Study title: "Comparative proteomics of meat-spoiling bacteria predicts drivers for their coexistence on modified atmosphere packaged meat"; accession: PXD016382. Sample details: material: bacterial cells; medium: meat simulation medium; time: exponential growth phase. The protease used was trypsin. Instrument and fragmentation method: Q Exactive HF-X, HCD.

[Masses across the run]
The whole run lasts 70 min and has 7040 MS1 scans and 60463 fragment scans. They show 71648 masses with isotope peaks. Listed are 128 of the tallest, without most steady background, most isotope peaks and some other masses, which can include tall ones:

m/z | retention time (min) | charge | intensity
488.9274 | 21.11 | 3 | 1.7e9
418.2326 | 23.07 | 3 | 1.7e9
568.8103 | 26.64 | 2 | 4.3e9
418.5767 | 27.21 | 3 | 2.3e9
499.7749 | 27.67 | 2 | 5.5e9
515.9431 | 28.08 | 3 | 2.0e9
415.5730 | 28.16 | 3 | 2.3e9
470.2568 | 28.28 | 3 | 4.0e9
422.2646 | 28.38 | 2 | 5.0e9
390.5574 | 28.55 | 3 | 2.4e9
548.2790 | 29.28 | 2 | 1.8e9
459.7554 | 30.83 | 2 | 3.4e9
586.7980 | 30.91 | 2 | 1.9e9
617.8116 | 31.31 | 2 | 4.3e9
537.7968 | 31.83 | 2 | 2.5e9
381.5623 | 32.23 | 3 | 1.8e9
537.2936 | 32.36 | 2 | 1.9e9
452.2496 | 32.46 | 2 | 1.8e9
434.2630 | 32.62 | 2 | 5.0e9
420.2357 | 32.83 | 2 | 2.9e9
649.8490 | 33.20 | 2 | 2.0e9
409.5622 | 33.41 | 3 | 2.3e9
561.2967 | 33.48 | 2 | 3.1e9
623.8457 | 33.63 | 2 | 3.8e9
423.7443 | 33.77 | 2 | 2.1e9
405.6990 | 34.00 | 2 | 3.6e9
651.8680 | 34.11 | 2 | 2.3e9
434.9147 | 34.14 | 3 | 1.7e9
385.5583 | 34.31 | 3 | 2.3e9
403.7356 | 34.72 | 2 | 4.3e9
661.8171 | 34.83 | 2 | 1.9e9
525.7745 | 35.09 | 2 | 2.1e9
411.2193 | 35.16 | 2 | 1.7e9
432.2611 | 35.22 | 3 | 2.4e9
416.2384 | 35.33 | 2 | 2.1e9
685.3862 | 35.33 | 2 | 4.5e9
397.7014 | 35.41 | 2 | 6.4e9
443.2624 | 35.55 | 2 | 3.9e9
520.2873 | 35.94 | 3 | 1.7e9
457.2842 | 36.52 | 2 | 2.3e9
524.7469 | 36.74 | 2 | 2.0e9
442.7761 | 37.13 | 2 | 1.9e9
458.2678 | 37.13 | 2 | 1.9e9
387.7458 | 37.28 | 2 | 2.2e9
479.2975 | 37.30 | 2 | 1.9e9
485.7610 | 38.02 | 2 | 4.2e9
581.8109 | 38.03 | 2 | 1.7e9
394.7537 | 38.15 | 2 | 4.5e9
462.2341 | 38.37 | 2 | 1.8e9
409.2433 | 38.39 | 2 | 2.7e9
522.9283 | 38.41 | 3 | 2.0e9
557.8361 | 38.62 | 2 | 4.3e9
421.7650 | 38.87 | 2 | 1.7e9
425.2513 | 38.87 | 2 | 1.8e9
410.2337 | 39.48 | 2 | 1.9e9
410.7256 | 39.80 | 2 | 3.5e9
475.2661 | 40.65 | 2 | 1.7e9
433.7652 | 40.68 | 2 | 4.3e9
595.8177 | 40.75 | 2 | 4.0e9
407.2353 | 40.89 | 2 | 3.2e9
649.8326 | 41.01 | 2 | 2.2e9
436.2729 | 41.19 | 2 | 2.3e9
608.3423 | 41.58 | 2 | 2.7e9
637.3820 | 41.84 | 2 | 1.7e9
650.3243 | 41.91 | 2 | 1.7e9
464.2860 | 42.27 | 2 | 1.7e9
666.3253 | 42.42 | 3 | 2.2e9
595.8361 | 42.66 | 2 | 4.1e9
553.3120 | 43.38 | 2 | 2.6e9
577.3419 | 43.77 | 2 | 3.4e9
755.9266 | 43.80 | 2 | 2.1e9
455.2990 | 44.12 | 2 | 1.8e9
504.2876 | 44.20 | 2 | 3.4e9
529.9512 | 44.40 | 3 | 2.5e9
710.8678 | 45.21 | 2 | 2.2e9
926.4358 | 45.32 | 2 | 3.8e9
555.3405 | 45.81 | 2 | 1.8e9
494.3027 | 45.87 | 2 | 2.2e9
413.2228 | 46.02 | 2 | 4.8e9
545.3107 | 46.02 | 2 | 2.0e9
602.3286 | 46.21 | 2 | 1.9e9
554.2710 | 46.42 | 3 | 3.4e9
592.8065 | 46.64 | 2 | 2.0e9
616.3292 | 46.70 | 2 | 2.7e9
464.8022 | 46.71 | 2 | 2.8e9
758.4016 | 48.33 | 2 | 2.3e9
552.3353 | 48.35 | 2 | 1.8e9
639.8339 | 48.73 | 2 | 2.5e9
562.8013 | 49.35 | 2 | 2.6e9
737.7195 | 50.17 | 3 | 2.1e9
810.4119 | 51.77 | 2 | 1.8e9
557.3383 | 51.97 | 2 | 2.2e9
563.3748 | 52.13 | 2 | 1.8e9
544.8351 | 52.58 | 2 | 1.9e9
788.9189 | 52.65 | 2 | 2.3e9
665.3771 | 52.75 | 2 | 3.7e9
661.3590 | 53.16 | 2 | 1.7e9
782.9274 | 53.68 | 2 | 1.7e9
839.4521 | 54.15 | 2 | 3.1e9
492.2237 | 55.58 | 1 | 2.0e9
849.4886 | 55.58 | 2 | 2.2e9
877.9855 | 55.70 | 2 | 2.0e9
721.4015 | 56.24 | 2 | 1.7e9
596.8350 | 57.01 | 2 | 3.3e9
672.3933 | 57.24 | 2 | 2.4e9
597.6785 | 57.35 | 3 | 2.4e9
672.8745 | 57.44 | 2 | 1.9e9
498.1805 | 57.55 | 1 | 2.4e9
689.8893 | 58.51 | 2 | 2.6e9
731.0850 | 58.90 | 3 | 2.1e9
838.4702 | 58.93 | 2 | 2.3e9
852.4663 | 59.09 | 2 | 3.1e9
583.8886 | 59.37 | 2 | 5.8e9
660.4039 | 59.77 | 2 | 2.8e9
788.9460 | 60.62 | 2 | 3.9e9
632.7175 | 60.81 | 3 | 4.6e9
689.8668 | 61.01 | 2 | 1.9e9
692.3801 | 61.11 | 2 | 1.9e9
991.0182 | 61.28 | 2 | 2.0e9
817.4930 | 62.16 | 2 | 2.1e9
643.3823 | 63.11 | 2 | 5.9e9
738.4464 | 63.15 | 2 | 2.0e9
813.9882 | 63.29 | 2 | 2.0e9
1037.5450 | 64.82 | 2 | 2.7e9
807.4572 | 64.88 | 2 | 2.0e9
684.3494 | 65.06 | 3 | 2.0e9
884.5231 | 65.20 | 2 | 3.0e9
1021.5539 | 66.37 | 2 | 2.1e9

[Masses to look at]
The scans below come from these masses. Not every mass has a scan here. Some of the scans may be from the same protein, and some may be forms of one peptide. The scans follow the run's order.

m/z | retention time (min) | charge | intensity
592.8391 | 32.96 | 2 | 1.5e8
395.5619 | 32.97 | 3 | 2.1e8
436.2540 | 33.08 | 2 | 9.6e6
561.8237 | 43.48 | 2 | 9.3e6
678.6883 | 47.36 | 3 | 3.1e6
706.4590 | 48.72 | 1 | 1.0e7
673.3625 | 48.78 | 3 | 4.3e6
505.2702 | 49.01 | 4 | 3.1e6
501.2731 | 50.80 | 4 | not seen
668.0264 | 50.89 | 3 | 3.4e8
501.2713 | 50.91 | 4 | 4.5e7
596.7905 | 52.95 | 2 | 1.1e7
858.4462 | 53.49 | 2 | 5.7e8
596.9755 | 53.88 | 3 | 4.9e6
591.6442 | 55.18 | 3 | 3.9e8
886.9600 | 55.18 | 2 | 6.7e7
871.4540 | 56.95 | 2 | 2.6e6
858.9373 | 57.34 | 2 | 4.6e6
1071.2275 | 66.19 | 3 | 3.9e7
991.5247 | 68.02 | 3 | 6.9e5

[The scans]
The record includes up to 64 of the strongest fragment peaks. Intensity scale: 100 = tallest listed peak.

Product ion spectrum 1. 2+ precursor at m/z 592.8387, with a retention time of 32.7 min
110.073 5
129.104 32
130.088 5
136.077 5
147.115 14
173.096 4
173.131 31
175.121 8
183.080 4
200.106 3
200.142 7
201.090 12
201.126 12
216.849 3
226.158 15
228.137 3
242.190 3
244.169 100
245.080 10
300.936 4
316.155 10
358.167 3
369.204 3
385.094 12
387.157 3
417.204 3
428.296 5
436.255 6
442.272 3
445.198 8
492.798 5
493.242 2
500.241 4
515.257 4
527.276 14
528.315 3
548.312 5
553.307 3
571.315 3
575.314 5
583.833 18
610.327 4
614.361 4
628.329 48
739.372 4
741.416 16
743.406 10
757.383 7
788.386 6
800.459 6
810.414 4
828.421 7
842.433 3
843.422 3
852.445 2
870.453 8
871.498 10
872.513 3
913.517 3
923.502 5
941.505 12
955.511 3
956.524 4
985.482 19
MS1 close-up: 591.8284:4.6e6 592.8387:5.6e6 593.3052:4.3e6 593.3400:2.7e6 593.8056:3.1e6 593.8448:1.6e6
Matched peaks: y1 +K (147.115); y2 +P (244.169); y4 +AI (428.296); y6 +AD (614.361); y7 +E (743.406); y8 +K (871.498); y8²⁺ (436.255); y9²⁺ +I (492.798); y10²⁺ +A (528.315); b2 +EA (201.090); b4 +IK (442.272); b5 +E (571.315); b7 +AD (757.383); b8 +A (828.421); b9 +I (941.505); y1-H2O (129.104); y1-NH3 (130.088); y2-H2O (226.158); b2-H2O (183.080); b5-H2O (553.307); b7-H2O (739.372); b8-H2O (810.414); b9-H2O (923.502); a2 (173.096); a9 (913.517); precursor-H2O²⁺ (583.833); internal EADA (387.157)
Match: EAIKEADAIPK - confident, 99%
Source protein: Pyruvate dehydrogenase E1 component subunit alpha (pdhA, A0A1D2LH44)

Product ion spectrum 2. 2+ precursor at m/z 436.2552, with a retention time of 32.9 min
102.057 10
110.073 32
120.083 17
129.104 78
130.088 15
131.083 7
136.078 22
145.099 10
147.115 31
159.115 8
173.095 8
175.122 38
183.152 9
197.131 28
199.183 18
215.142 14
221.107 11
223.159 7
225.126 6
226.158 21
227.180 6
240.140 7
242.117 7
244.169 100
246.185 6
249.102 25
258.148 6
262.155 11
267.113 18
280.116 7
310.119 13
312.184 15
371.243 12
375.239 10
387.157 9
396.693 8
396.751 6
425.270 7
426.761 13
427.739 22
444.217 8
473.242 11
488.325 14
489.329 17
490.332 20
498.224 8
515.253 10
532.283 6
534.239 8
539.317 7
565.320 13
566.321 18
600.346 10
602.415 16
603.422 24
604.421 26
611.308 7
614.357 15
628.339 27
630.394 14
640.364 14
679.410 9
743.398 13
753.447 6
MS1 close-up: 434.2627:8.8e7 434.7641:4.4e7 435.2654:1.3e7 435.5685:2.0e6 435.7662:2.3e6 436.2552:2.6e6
Relative to scan 1, this peptide measures about 313.17 Da lighter. The peaks in common include scan 1's y1, y2, y6 and y7. Moved by the same mass: that scan's b5 to 258.148 (b2 here), b7 to 444.217 (b4 here), b8 to 515.253 (b5 here), b9 to 628.339 (b6 here).
Matched peaks: y1 +K (147.115); y2 +P (244.169); y6 (614.357); y7 +E (743.398); b2 +KE (258.148); b4 +AD (444.217); b5 +A (515.253); b6 +I (628.339); y1-H2O (129.104); y1-NH3 (130.088); y2-H2O (226.158); b2-H2O (240.140); b5-NH3 (498.224); b6-NH3 (611.308); a6 (600.346); precursor-NH3²⁺ (427.739); internal EADA (387.157); imm E (102.057)
Match: KEADAIPK - confident, 99%
Source protein: Pyruvate dehydrogenase E1 component subunit alpha (pdhA, A0A1D2LH44)

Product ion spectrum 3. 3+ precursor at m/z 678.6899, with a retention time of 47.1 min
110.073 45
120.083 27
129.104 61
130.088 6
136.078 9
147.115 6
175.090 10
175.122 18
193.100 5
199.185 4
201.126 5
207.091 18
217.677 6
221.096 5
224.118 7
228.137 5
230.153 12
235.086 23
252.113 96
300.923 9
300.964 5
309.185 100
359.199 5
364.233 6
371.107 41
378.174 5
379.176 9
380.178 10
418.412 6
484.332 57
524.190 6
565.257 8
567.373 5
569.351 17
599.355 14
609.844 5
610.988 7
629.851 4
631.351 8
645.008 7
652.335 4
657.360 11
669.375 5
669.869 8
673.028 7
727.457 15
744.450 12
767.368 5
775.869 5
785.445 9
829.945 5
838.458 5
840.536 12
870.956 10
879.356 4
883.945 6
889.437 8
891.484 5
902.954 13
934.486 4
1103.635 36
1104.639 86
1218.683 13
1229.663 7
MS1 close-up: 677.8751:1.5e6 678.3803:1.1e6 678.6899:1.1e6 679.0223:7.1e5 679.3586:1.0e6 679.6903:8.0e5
Matched peaks: y1 +R (175.122); y4 +PIV (484.332); y5 +D (599.355); y6 +K (727.457); y6²⁺ (364.233); y7 +L (840.536); y14²⁺ (902.954); y15³⁺ +K (645.008); b2 +TK (230.153); b3 +E (359.199); b7 (879.356); b12²⁺ (775.869); y9-H2O²⁺ (569.351); y14-CH4SO²⁺ (870.956); precursor-CH4SO³⁺ (657.360)
Match: TKEM[Oxidation]DEEW[Oxidation]LLKDPIVR - likely, 75%
Source protein: Pyruvate dehydrogenase E1 component subunit alpha (pdhA, A0A1D2LH44), if the peptide is right

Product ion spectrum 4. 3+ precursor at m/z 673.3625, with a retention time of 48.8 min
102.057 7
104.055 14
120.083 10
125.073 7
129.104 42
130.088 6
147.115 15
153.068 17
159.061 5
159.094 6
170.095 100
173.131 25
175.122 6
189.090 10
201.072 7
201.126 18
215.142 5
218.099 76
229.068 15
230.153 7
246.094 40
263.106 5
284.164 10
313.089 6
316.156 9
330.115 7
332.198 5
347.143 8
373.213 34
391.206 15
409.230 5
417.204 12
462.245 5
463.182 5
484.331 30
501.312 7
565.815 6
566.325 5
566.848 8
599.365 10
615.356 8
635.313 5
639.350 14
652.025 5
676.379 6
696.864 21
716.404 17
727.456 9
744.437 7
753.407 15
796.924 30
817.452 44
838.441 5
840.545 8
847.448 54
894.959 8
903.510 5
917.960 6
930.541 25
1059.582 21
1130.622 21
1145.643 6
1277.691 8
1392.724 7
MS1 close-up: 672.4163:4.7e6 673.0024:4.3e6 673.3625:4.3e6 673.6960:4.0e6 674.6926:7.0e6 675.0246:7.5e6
Matched peaks: y1 +R (175.122); y4 +PIV (484.331); y5 +D (599.365); y6 +K (727.456); y7 +L (840.545); y14²⁺ (894.959); b2 +TK (230.153); precursor-CH4SO³⁺ (652.025); imm E (102.057); imm M (104.055); imm W (159.094)
Match: TKEM[Oxidation]DEEWLLKDPIVR - probable, 90%
Source protein: Pyruvate dehydrogenase E1 component subunit alpha (pdhA, A0A1D2LH44)

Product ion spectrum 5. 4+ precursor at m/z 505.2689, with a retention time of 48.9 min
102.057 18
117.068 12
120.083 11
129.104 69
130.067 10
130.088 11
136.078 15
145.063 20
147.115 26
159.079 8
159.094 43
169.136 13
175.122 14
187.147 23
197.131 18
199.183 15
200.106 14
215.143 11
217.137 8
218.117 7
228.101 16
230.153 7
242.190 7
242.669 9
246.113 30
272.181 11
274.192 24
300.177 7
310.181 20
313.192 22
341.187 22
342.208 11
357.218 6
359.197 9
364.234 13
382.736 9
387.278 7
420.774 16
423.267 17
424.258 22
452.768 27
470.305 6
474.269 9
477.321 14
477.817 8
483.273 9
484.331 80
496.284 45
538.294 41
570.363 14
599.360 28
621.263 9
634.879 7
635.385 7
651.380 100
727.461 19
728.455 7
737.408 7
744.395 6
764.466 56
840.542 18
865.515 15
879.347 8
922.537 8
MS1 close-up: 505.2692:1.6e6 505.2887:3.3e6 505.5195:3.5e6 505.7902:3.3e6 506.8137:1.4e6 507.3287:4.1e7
Same neutral mass as scan 4, at another charge and at about the same time. Shared peaks include scan 4's b2, y1, y4, y5, y6 and y7.
Matched peaks: y1 +R (175.122); y2 +V (274.192); y3 +I (387.278); y4 +P (484.331); y4²⁺ (242.669); y5 +D (599.360); y6 +K (727.461); y6²⁺ (364.234); y7 +L (840.542); y7²⁺ (420.774); y8²⁺ +L (477.321); y9²⁺ +W (570.363); y10²⁺ +E (634.879); b2 +TK (230.153); b3 +E (359.197); b5 +M[Oxidation]D (621.263); b7 +EE (879.347); b3-H2O (341.187); internal LKD (357.218); internal LLKD (470.305); imm E (102.057); imm W (159.094); y10²⁺ 13C (635.385)
Match: TKEM[Oxidation]DEEWLLKDPIVR - confident, 99%
Source protein: Pyruvate dehydrogenase E1 component subunit alpha (pdhA, A0A1D2LH44)
Likely co-fragmented peptide: SGTLIDLYK (2+, m/z 505.29): b2 (145.063); y1 (147.115); b3 (246.113); y2 (310.181); y3 (423.267); y4 (538.294); y5 (651.380); y6 (764.466); y7 (865.515); y8 (922.537)

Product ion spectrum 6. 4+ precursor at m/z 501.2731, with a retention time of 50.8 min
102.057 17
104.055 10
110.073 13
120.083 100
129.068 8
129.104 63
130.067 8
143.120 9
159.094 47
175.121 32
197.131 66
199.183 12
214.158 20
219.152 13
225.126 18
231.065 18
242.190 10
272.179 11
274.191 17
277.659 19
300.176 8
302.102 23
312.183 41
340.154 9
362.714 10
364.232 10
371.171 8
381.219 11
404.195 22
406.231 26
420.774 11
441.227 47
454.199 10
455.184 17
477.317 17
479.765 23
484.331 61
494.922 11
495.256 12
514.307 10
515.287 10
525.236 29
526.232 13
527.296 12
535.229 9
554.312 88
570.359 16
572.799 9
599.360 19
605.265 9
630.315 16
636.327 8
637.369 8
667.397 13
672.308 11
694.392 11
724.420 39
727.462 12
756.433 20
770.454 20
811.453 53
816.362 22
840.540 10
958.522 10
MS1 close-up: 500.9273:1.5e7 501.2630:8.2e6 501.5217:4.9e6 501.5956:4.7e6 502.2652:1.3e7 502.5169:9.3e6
Relative to scan 5, this peptide measures about 15.98 Da lighter. Shared peaks include scan 5's y4, y5, y6, y6²⁺, y7, y7²⁺, y8²⁺ and y9²⁺. Shifted by that mass: that scan's b5 to 605.265.
Matched peaks: y1 +R (175.121); y2 +V (274.191); y4 +PI (484.331); y5 +D (599.360); y6 +K (727.462); y6²⁺ (364.232); y7 +L (840.540); y7²⁺ (420.774); y8²⁺ +L (477.317); y9²⁺ +W (570.359); b5 (605.265); imm E (102.057); imm M (104.055); imm W (159.094)
Match: TKEMDEEWLLKDPIVR - confident, 99%
Source protein: Pyruvate dehydrogenase E1 component subunit alpha (pdhA, A0A1D2LH44)
Likely co-fragmented peptide: QLDDAFSGIIEHR (3+, m/z 500.93): y2 (312.183); y3 (441.227); y4 (554.312); y5 (667.397); y6 (724.420); y7 (811.453); y8 (958.522)

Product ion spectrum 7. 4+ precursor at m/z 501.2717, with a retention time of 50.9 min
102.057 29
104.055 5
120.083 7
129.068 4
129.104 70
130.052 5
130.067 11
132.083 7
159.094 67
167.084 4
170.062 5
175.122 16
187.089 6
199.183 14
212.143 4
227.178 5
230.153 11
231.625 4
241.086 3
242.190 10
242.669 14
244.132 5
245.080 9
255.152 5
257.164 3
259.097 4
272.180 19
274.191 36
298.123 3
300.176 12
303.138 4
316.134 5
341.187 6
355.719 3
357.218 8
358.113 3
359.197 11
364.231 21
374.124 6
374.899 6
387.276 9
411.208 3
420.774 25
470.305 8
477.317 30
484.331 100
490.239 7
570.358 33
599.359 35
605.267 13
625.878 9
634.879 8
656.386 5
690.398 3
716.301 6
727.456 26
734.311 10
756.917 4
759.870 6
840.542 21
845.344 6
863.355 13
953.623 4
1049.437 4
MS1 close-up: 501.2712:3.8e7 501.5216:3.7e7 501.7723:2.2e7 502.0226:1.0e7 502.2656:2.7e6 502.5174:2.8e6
The same precursor as scan 6 and at about the same time. Shared peaks include scan 6's y4, y5, y6, y6²⁺, y7, y7²⁺, y8²⁺ and y9²⁺.
Matched peaks: y1 +R (175.122); y2 +V (274.191); y3 +I (387.276); y4 +P (484.331); y4²⁺ (242.669); y5 +D (599.359); y6 +K (727.456); y6²⁺ (364.231); y7 +L (840.542); y7²⁺ (420.774); y8 +L (953.623); y8²⁺ (477.317); y9²⁺ +W (570.358); y10²⁺ +E (634.879); y12²⁺ +DE (756.917); b2 +TK (230.153); b3 +E (359.197); b4 +M (490.239); b5 +D (605.267); b5²⁺ (303.138); b6 +E (734.311); b7 +E (863.355); b8 +W (1049.437); b12²⁺ (759.870); y2-NH3 (257.164); y6-NH3²⁺ (355.719); y10-H2O²⁺ (625.878); y11-H2O²⁺ (690.398); b2-H2O (212.143); b3-H2O (341.187); b6-H2O (716.301); b7-H2O (845.344); internal LL-CO (199.183); internal LL (227.178); internal EE-H2O (241.086); internal LK (242.190); internal KD (244.132); internal DE (245.080); internal EE (259.097); internal WL-CO (272.180); internal EW-H2O (298.123); internal WL (300.176); internal EW (316.134); internal LKD (357.218); internal DEE (374.124); internal LLKD (470.305); imm E (102.057); imm M (104.055); imm W (159.094)
Match: TKEMDEEWLLKDPIVR - confident, 98%
Source protein: Pyruvate dehydrogenase E1 component subunit alpha (pdhA, A0A1D2LH44)

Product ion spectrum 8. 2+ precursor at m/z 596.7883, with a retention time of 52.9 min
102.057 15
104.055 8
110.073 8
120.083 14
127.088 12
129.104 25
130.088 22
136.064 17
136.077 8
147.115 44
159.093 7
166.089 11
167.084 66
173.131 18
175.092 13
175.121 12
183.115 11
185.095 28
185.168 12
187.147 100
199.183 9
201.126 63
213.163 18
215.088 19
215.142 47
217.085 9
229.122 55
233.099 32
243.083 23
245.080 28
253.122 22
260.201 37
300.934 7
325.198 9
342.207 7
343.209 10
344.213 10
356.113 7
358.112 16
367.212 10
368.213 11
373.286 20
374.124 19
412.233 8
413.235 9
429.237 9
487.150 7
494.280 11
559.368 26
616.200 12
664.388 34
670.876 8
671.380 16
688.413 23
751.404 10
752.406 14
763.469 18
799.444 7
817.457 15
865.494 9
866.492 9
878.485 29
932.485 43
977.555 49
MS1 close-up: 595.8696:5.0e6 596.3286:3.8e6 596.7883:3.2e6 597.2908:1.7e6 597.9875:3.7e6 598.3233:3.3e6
Matched peaks: y1 +K (147.115); y2 +L (260.201); y3 +L (373.286); y4 +W (559.368); y5 +E (688.413); y6 +E (817.457); y7 +D (932.485); y1-H2O (129.104); y1-NH3 (130.088); y5-NH3 (671.380); y6-H2O (799.444); b2-H2O (243.083); b3-H2O (358.112); b5-H2O (616.200); a1 (102.057); a2 (233.099); internal DEE-H2O (356.113); internal DEE (374.124); imm M (104.055); imm W (159.093)
Match: EMDEEWLLK - confident, 99%
Source protein: Pyruvate dehydrogenase E1 component subunit alpha (pdhA, A0A1D2LH44)

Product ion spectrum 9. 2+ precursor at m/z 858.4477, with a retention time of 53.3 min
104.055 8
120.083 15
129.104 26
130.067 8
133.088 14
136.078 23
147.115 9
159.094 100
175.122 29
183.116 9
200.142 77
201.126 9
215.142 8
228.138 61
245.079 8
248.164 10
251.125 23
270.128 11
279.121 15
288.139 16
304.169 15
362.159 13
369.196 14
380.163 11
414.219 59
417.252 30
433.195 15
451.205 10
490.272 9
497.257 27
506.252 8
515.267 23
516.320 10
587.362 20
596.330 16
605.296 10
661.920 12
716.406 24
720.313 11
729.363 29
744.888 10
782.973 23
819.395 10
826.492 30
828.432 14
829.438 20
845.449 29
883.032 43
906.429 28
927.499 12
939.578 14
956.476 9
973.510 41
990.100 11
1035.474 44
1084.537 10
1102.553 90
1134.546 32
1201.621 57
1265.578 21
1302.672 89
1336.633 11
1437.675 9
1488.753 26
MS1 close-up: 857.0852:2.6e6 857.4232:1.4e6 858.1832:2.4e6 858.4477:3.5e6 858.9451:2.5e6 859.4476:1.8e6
Matched peaks: y1 +R (175.122); y2 +E (304.169); y3 +I (417.252); y4 +V (516.320); y5 +A (587.362); y6 +E (716.406); y7 +E (845.449); y8 +Q (973.510); y9 +E (1102.553); y10 +V (1201.621); y11 +T (1302.672); y12 +W (1488.753); y12²⁺ (744.888); b2 +NL (228.138); b3 +W (414.219); b4 +T (515.267); y8-NH3 (956.476); y9-H2O (1084.537); b4-H2O (497.257); b5-H2O (596.330); a2 (200.142); internal TV-H2O (183.116); internal TV (201.126); internal WT-H2O (270.128); internal WT (288.139); imm W (159.094)
Match: NLWTVEQEEAVIER - confident, 99%
Source protein: Pyruvate dehydrogenase E1 component subunit alpha (pdhA, A0A1D2LH44)
Likely co-fragmented peptide: MFTAMVESVDDDVTR (2+, m/z 858.40): b2 (279.121); b4 (451.205); y4 (490.272); y5 (605.296); y7 (819.395); y8 (906.429); y9 (1035.474); y10 (1134.546); y12 (1336.633); y13 (1437.675)

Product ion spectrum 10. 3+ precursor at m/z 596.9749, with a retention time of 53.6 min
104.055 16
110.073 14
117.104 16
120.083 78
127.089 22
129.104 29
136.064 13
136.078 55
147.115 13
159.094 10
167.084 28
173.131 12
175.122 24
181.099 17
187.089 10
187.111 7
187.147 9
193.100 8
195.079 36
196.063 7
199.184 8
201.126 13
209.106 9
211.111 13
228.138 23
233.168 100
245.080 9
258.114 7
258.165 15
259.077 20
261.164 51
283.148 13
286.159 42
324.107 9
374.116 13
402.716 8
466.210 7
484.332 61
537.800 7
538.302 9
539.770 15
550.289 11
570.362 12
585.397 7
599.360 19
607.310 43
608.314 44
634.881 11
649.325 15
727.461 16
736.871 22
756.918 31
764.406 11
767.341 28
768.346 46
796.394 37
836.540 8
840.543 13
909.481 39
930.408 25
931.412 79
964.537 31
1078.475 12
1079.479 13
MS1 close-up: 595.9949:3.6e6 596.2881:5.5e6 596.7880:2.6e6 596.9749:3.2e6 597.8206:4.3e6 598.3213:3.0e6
Compared with scan 5, the neutral mass is about 229.14 Da lighter. Recurring here: that scan's y1, y4, y5, y6, y7, y9²⁺ and y10²⁺.
Matched peaks: y1 +R (175.122); y4 +PIV (484.332); y5 +D (599.360); y6 +K (727.461); y7 +L (840.543); y9²⁺ +WL (570.362); y10²⁺ +E (634.881); y12²⁺ +DE (756.918); b2-H2O (259.077); imm M (104.055); imm W (159.094)
Match: EM[Oxidation]DEEWLLKDPIVR - confident, 99%
Source protein: Pyruvate dehydrogenase E1 component subunit alpha (pdhA, A0A1D2LH44)

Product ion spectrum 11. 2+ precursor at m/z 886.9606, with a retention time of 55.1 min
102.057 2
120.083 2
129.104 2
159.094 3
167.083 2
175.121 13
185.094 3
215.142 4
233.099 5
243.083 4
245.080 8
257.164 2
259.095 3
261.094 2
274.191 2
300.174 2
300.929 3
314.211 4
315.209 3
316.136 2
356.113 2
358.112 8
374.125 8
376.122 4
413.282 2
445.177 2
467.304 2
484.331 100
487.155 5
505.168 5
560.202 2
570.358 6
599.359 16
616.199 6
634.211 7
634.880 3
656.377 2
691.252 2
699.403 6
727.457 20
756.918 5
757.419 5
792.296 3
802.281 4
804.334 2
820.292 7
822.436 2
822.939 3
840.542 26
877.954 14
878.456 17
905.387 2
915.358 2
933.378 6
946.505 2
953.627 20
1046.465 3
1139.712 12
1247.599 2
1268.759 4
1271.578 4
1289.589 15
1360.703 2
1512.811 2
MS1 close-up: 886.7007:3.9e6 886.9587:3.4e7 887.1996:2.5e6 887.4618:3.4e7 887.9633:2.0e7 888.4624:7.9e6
Compared with scan 10, the neutral mass is about 16.00 Da lighter. Shared peaks include scan 10's y1, y4, y5, y6, y7, y9²⁺, y10²⁺ and y12²⁺.
Matched peaks: y1 +R (175.121); y2 +V (274.191); y4 +PI (484.331); y5 +D (599.359); y6 +K (727.457); y7 +L (840.542); y8 +L (953.627); y9 +W (1139.712); y9²⁺ (570.358); y10 +E (1268.759); y10²⁺ (634.880); y11²⁺ +E (699.403); y12²⁺ +D (756.918); y13²⁺ +M (822.436); b2 +EM (261.094); b3 +D (376.122); b4 +E (505.168); b5 +E (634.211); b6 +W (820.292); b7 +L (933.378); b8 +L (1046.465); b10 +KD (1289.589); y2-NH3 (257.164); y4-NH3 (467.304); b2-H2O (243.083); b3-H2O (358.112); b4-H2O (487.155); b5-H2O (616.199); b6-H2O (802.281); b10-H2O (1271.578); a1 (102.057); a2 (233.099); a6 (792.296); a7 (905.387); precursor-H2O²⁺ (877.954); internal DE (245.080); internal EE (259.095); internal WL (300.174); internal EW (316.136); internal DEE-H2O (356.113); internal DEE (374.125); internal EEW (445.177); imm W (159.094); y12²⁺ 13C (757.419); y13²⁺ 13C (822.939); precursor-H2O²⁺ 13C (878.456)
Match: EMDEEWLLKDPIVR - confident, 99%
Source protein: Pyruvate dehydrogenase E1 component subunit alpha (pdhA, A0A1D2LH44)
Likely co-fragmented peptide: TLVVIDDASVNAEISAR (2+, m/z 886.99): b2 (215.142); b3 (314.211); b4 (413.282); y9 (946.505); y12 (1247.599)

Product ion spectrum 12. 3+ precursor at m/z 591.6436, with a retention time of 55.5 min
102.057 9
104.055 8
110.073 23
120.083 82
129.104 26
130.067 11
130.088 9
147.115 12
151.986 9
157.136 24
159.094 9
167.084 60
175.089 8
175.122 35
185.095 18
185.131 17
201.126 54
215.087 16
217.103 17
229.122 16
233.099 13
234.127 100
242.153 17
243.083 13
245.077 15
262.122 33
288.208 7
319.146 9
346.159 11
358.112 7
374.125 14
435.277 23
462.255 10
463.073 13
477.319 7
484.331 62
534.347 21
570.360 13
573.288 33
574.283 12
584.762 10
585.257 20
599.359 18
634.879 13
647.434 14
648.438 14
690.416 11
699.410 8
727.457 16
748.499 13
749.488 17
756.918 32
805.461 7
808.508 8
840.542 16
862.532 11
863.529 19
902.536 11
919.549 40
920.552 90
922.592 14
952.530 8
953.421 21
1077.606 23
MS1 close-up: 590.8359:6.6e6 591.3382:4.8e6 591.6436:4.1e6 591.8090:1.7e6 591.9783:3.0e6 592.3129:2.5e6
Same neutral mass as scan 11, at another charge and at about the same time. Shared peaks include scan 11's y4, y5, y6, y7, y9²⁺, y10²⁺, y11²⁺ and y12²⁺.
Matched peaks: y1 +R (175.122); y4 +PIV (484.331); y5 +D (599.359); y6 +K (727.457); y7 +L (840.542); y8²⁺ +L (477.319); y9²⁺ +W (570.360); y10²⁺ +E (634.879); y11²⁺ +E (699.410); y12²⁺ +D (756.918); b2-H2O (243.083); b3-H2O (358.112); a1 (102.057); a2 (233.099); internal DEE (374.125); imm M (104.055); imm W (159.094)
Match: EMDEEWLLKDPIVR - confident, 99%
Source protein: Pyruvate dehydrogenase E1 component subunit alpha (pdhA, A0A1D2LH44)
Likely co-fragmented peptide: NFGNTLVFIR (2+, m/z 590.84): b2 (262.122); y2 (288.208); b3 (319.146); y3 (435.277); y4 (534.347); y5 (647.434); y7 (862.532); y8 (919.549)

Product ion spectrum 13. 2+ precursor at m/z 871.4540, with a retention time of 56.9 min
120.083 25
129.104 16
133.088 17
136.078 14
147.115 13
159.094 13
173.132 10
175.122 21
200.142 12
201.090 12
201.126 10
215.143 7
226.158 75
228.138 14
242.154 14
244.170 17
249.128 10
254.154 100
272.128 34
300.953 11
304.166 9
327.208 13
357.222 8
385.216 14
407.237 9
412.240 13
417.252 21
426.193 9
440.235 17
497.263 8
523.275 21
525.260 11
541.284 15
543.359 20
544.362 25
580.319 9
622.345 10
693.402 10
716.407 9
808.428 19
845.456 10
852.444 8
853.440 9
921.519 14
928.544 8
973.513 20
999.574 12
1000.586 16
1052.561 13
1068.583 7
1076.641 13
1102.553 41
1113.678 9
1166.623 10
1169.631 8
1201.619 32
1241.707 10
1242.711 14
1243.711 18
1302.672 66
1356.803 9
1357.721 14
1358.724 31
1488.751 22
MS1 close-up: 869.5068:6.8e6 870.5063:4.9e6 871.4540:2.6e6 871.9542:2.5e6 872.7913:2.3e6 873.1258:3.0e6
Relative to scan 9, the neutral mass is about 26.01 Da heavier. The peaks in common include that scan's y3, y6, y7, y8, y9, y10, y11 and y12. Shifted by that mass: scan 9's b2 to 254.154, b3 to 440.235, b4 to 541.284.
Matched peaks: y1 +R (175.122); y2 +E (304.166); y3 +I (417.252); y6 +EAV (716.407); y7 +E (845.456); y8 +Q (973.513); y9 +E (1102.553); y10 +V (1201.619); y11 +T (1302.672); y12 +W (1488.751); b2 +[Delta:H(2)C(2)]-NL (254.154); b3 +W (440.235); b4 +T (541.284); b4-H2O (523.275); b5-H2O (622.345); a2 (226.158); a3 (412.240); internal TV-CO (173.132); internal EA (201.090); internal TV (201.126); imm W (159.094)
Match: [Delta:H(2)C(2)]-NLWTVEQEEAVIER - probable, 85%
Source protein: Pyruvate dehydrogenase E1 component subunit alpha (pdhA, A0A1D2LH44)

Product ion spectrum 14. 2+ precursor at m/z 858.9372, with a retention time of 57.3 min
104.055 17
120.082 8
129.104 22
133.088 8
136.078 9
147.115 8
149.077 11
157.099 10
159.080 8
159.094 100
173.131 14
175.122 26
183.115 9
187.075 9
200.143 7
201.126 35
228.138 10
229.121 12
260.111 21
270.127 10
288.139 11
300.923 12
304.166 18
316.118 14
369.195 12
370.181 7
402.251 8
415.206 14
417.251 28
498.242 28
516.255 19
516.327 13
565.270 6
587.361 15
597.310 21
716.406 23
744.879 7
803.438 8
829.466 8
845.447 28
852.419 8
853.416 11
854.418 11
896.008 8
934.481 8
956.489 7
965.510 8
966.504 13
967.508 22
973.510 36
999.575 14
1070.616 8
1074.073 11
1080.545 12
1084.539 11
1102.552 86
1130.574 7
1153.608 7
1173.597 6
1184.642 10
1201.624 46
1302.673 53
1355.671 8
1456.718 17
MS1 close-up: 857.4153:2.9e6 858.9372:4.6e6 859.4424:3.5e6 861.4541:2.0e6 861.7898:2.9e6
Compared with scan 9, this peptide measures about 0.98 Da heavier. Recurring here: that scan's y5, y6, y7, y8, y9, y10, y11 and y12²⁺. Shifted by that mass: scan 9's b2 to 229.121, b3 to 415.206, b4 to 516.255.
Matched peaks: y1 +R (175.122); y2 +E (304.166); y3 +I (417.251); y5 +AV (587.361); y6 +E (716.406); y7 +E (845.447); y8 +Q (973.510); y9 +E (1102.552); y10 +V (1201.624); y11 +T (1302.673); y12²⁺ +W (744.879); b2 +N[Deamidated]L (229.121); b3 +W (415.206); b4 +T (516.255); y8-NH3 (956.489); y9-H2O (1084.539); b4-H2O (498.242); b5-H2O (597.310); b7-H2O (854.418); a2 (201.126); internal WT-H2O (270.127); internal WT (288.139); imm W (159.094)
Match: N[Deamidated]LWTVEQEEAVIER - confident, 99%
Source protein: Pyruvate dehydrogenase E1 component subunit alpha (pdhA, A0A1D2LH44)

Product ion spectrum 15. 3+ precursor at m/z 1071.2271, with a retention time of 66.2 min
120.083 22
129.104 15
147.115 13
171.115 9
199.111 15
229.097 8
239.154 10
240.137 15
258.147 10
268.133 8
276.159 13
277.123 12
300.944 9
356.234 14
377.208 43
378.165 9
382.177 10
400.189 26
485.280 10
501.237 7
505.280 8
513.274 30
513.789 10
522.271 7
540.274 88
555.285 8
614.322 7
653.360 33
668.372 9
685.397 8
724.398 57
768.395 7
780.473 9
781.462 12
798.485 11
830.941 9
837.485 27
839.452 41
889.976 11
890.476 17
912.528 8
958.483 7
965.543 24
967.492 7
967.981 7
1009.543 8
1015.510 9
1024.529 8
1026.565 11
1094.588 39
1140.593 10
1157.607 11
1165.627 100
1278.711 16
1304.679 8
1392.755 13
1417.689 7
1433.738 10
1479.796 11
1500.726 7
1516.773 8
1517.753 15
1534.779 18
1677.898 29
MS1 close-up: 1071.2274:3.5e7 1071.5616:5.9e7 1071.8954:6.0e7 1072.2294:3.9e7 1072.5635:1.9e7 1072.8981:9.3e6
Matched peaks: y1 +K (147.115); y2 +E (276.159); y3 +T (377.208); y4 +Y (540.274); y5 +I (653.360); y6 +A (724.398); y7 +I (837.485); y8 +Q (965.543); y9 +E (1094.588); y10 +A (1165.627); y11 +I (1278.711); y12 +N (1392.755); y13 +S (1479.796); y15 +PT (1677.898); y15²⁺ (839.452); y16²⁺ +T (889.976); b3 +QKV (356.234); b6 +TDL (685.397); b7 +L (798.485); b8 +N (912.528); b9 +N (1026.565); b9²⁺ (513.789); b10 +M (1157.607); b11 +F (1304.679); b12 +E (1433.738); b13 +T (1534.779); b17²⁺ (967.492); y1-H2O (129.104); y2-H2O (258.147); y15-NH3²⁺ (830.941); b2-H2O (239.154); b2-NH3 (240.137); b5-NH3 (555.285); b6-NH3 (668.372); b7-H2O (780.473); b7-NH3 (781.462); b9-NH3 (1009.543); b9-NH3²⁺ (505.280); b10-NH3 (1140.593); b13-H2O (1516.773); b13-NH3 (1517.753); b17-H2O²⁺ (958.483); b18-NH3²⁺ (1015.510); internal TP-CO (171.115); internal TP (199.111); internal NN (229.097); internal FE (277.123); internal PTSN (400.189); internal PTSNI (513.274); imm F (120.083); y16²⁺ 13C (890.476)
Match: QKVTDLLNNMFETPTSNIAEQIAIYTEK - confident, 99%
Source protein: Pyruvate dehydrogenase E1 component subunit alpha (pdhA, A0A1D2LH44)

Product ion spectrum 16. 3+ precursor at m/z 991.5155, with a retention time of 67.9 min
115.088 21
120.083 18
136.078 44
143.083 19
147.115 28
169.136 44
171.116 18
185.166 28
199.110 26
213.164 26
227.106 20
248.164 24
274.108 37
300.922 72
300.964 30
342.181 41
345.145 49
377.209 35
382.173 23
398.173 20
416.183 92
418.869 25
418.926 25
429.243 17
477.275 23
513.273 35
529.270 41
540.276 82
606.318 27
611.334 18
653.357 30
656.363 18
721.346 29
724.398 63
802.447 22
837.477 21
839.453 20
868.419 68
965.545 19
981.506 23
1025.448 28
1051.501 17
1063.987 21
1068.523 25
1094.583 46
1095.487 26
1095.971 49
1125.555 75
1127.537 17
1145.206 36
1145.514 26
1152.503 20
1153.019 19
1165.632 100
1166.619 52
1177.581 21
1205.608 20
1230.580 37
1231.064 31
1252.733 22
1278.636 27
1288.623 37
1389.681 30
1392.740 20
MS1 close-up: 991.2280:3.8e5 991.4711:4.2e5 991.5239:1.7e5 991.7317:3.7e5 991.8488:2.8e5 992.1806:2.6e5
Matched peaks: y1 +K (147.115); y3 +TE (377.209); y4 +Y (540.276); y5 +I (653.357); y6 +A (724.398); y7 +I (837.477); y8 +Q (965.545); y9 +E (1094.583); y10 +A (1165.632); y12 +NI (1392.740); y15²⁺ +PTS (839.453); b4 (429.243); b6 +LN (656.363); internal LNN (342.181); internal PTSNI (513.273); imm F (120.083); imm Y (136.078)
Match: VTDLLNNM[Oxidation]FETPTSNIAEQIAIYTEK with an M+1 precursor - likely, 80%
Source protein: Pyruvate dehydrogenase E1 component subunit alpha (pdhA, A0A1D2LH44), if the peptide is right

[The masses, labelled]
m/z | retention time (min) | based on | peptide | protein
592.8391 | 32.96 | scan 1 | EAIKEADAIPK | pdhA
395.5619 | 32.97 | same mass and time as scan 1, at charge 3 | EAIKEADAIPK | pdhA
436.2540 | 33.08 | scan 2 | KEADAIPK | pdhA
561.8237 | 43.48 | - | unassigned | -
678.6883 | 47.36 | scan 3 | TKEM[Oxidation]DEEW[Oxidation]LLKDPIVR (uncertain) | pdhA, if the peptide is right
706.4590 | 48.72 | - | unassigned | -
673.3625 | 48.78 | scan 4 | TKEM[Oxidation]DEEWLLKDPIVR | pdhA
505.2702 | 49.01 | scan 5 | TKEM[Oxidation]DEEWLLKDPIVR | pdhA
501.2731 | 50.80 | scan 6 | TKEMDEEWLLKDPIVR | pdhA
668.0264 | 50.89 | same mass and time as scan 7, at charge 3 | TKEMDEEWLLKDPIVR | pdhA
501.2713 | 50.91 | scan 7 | TKEMDEEWLLKDPIVR | pdhA
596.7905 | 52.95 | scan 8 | EMDEEWLLK | pdhA
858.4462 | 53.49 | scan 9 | NLWTVEQEEAVIER | pdhA
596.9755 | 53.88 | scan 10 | EM[Oxidation]DEEWLLKDPIVR | pdhA
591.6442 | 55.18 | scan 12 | EMDEEWLLKDPIVR | pdhA
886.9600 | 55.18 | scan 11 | EMDEEWLLKDPIVR | pdhA
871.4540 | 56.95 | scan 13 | [Delta:H(2)C(2)]-NLWTVEQEEAVIER | pdhA
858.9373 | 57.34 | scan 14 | N[Deamidated]LWTVEQEEAVIER | pdhA
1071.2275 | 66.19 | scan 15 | QKVTDLLNNMFETPTSNIAEQIAIYTEK | pdhA
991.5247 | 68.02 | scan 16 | VTDLLNNM[Oxidation]FETPTSNIAEQIAIYTEK with an M+1 precursor (uncertain) | pdhA, if the peptide is right

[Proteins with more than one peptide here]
- Scans 1, 2, 4, 5, 6, 7, 8, 9, 10, 11, 12, 13, 14 and 15: 7 peptides of Pyruvate dehydrogenase E1 component subunit alpha (pdhA, A0A1D2LH44). These scans cover residues 286-301, 310-323 and 330-368 of its 371 residues. Scans 3 and 16 may belong here too.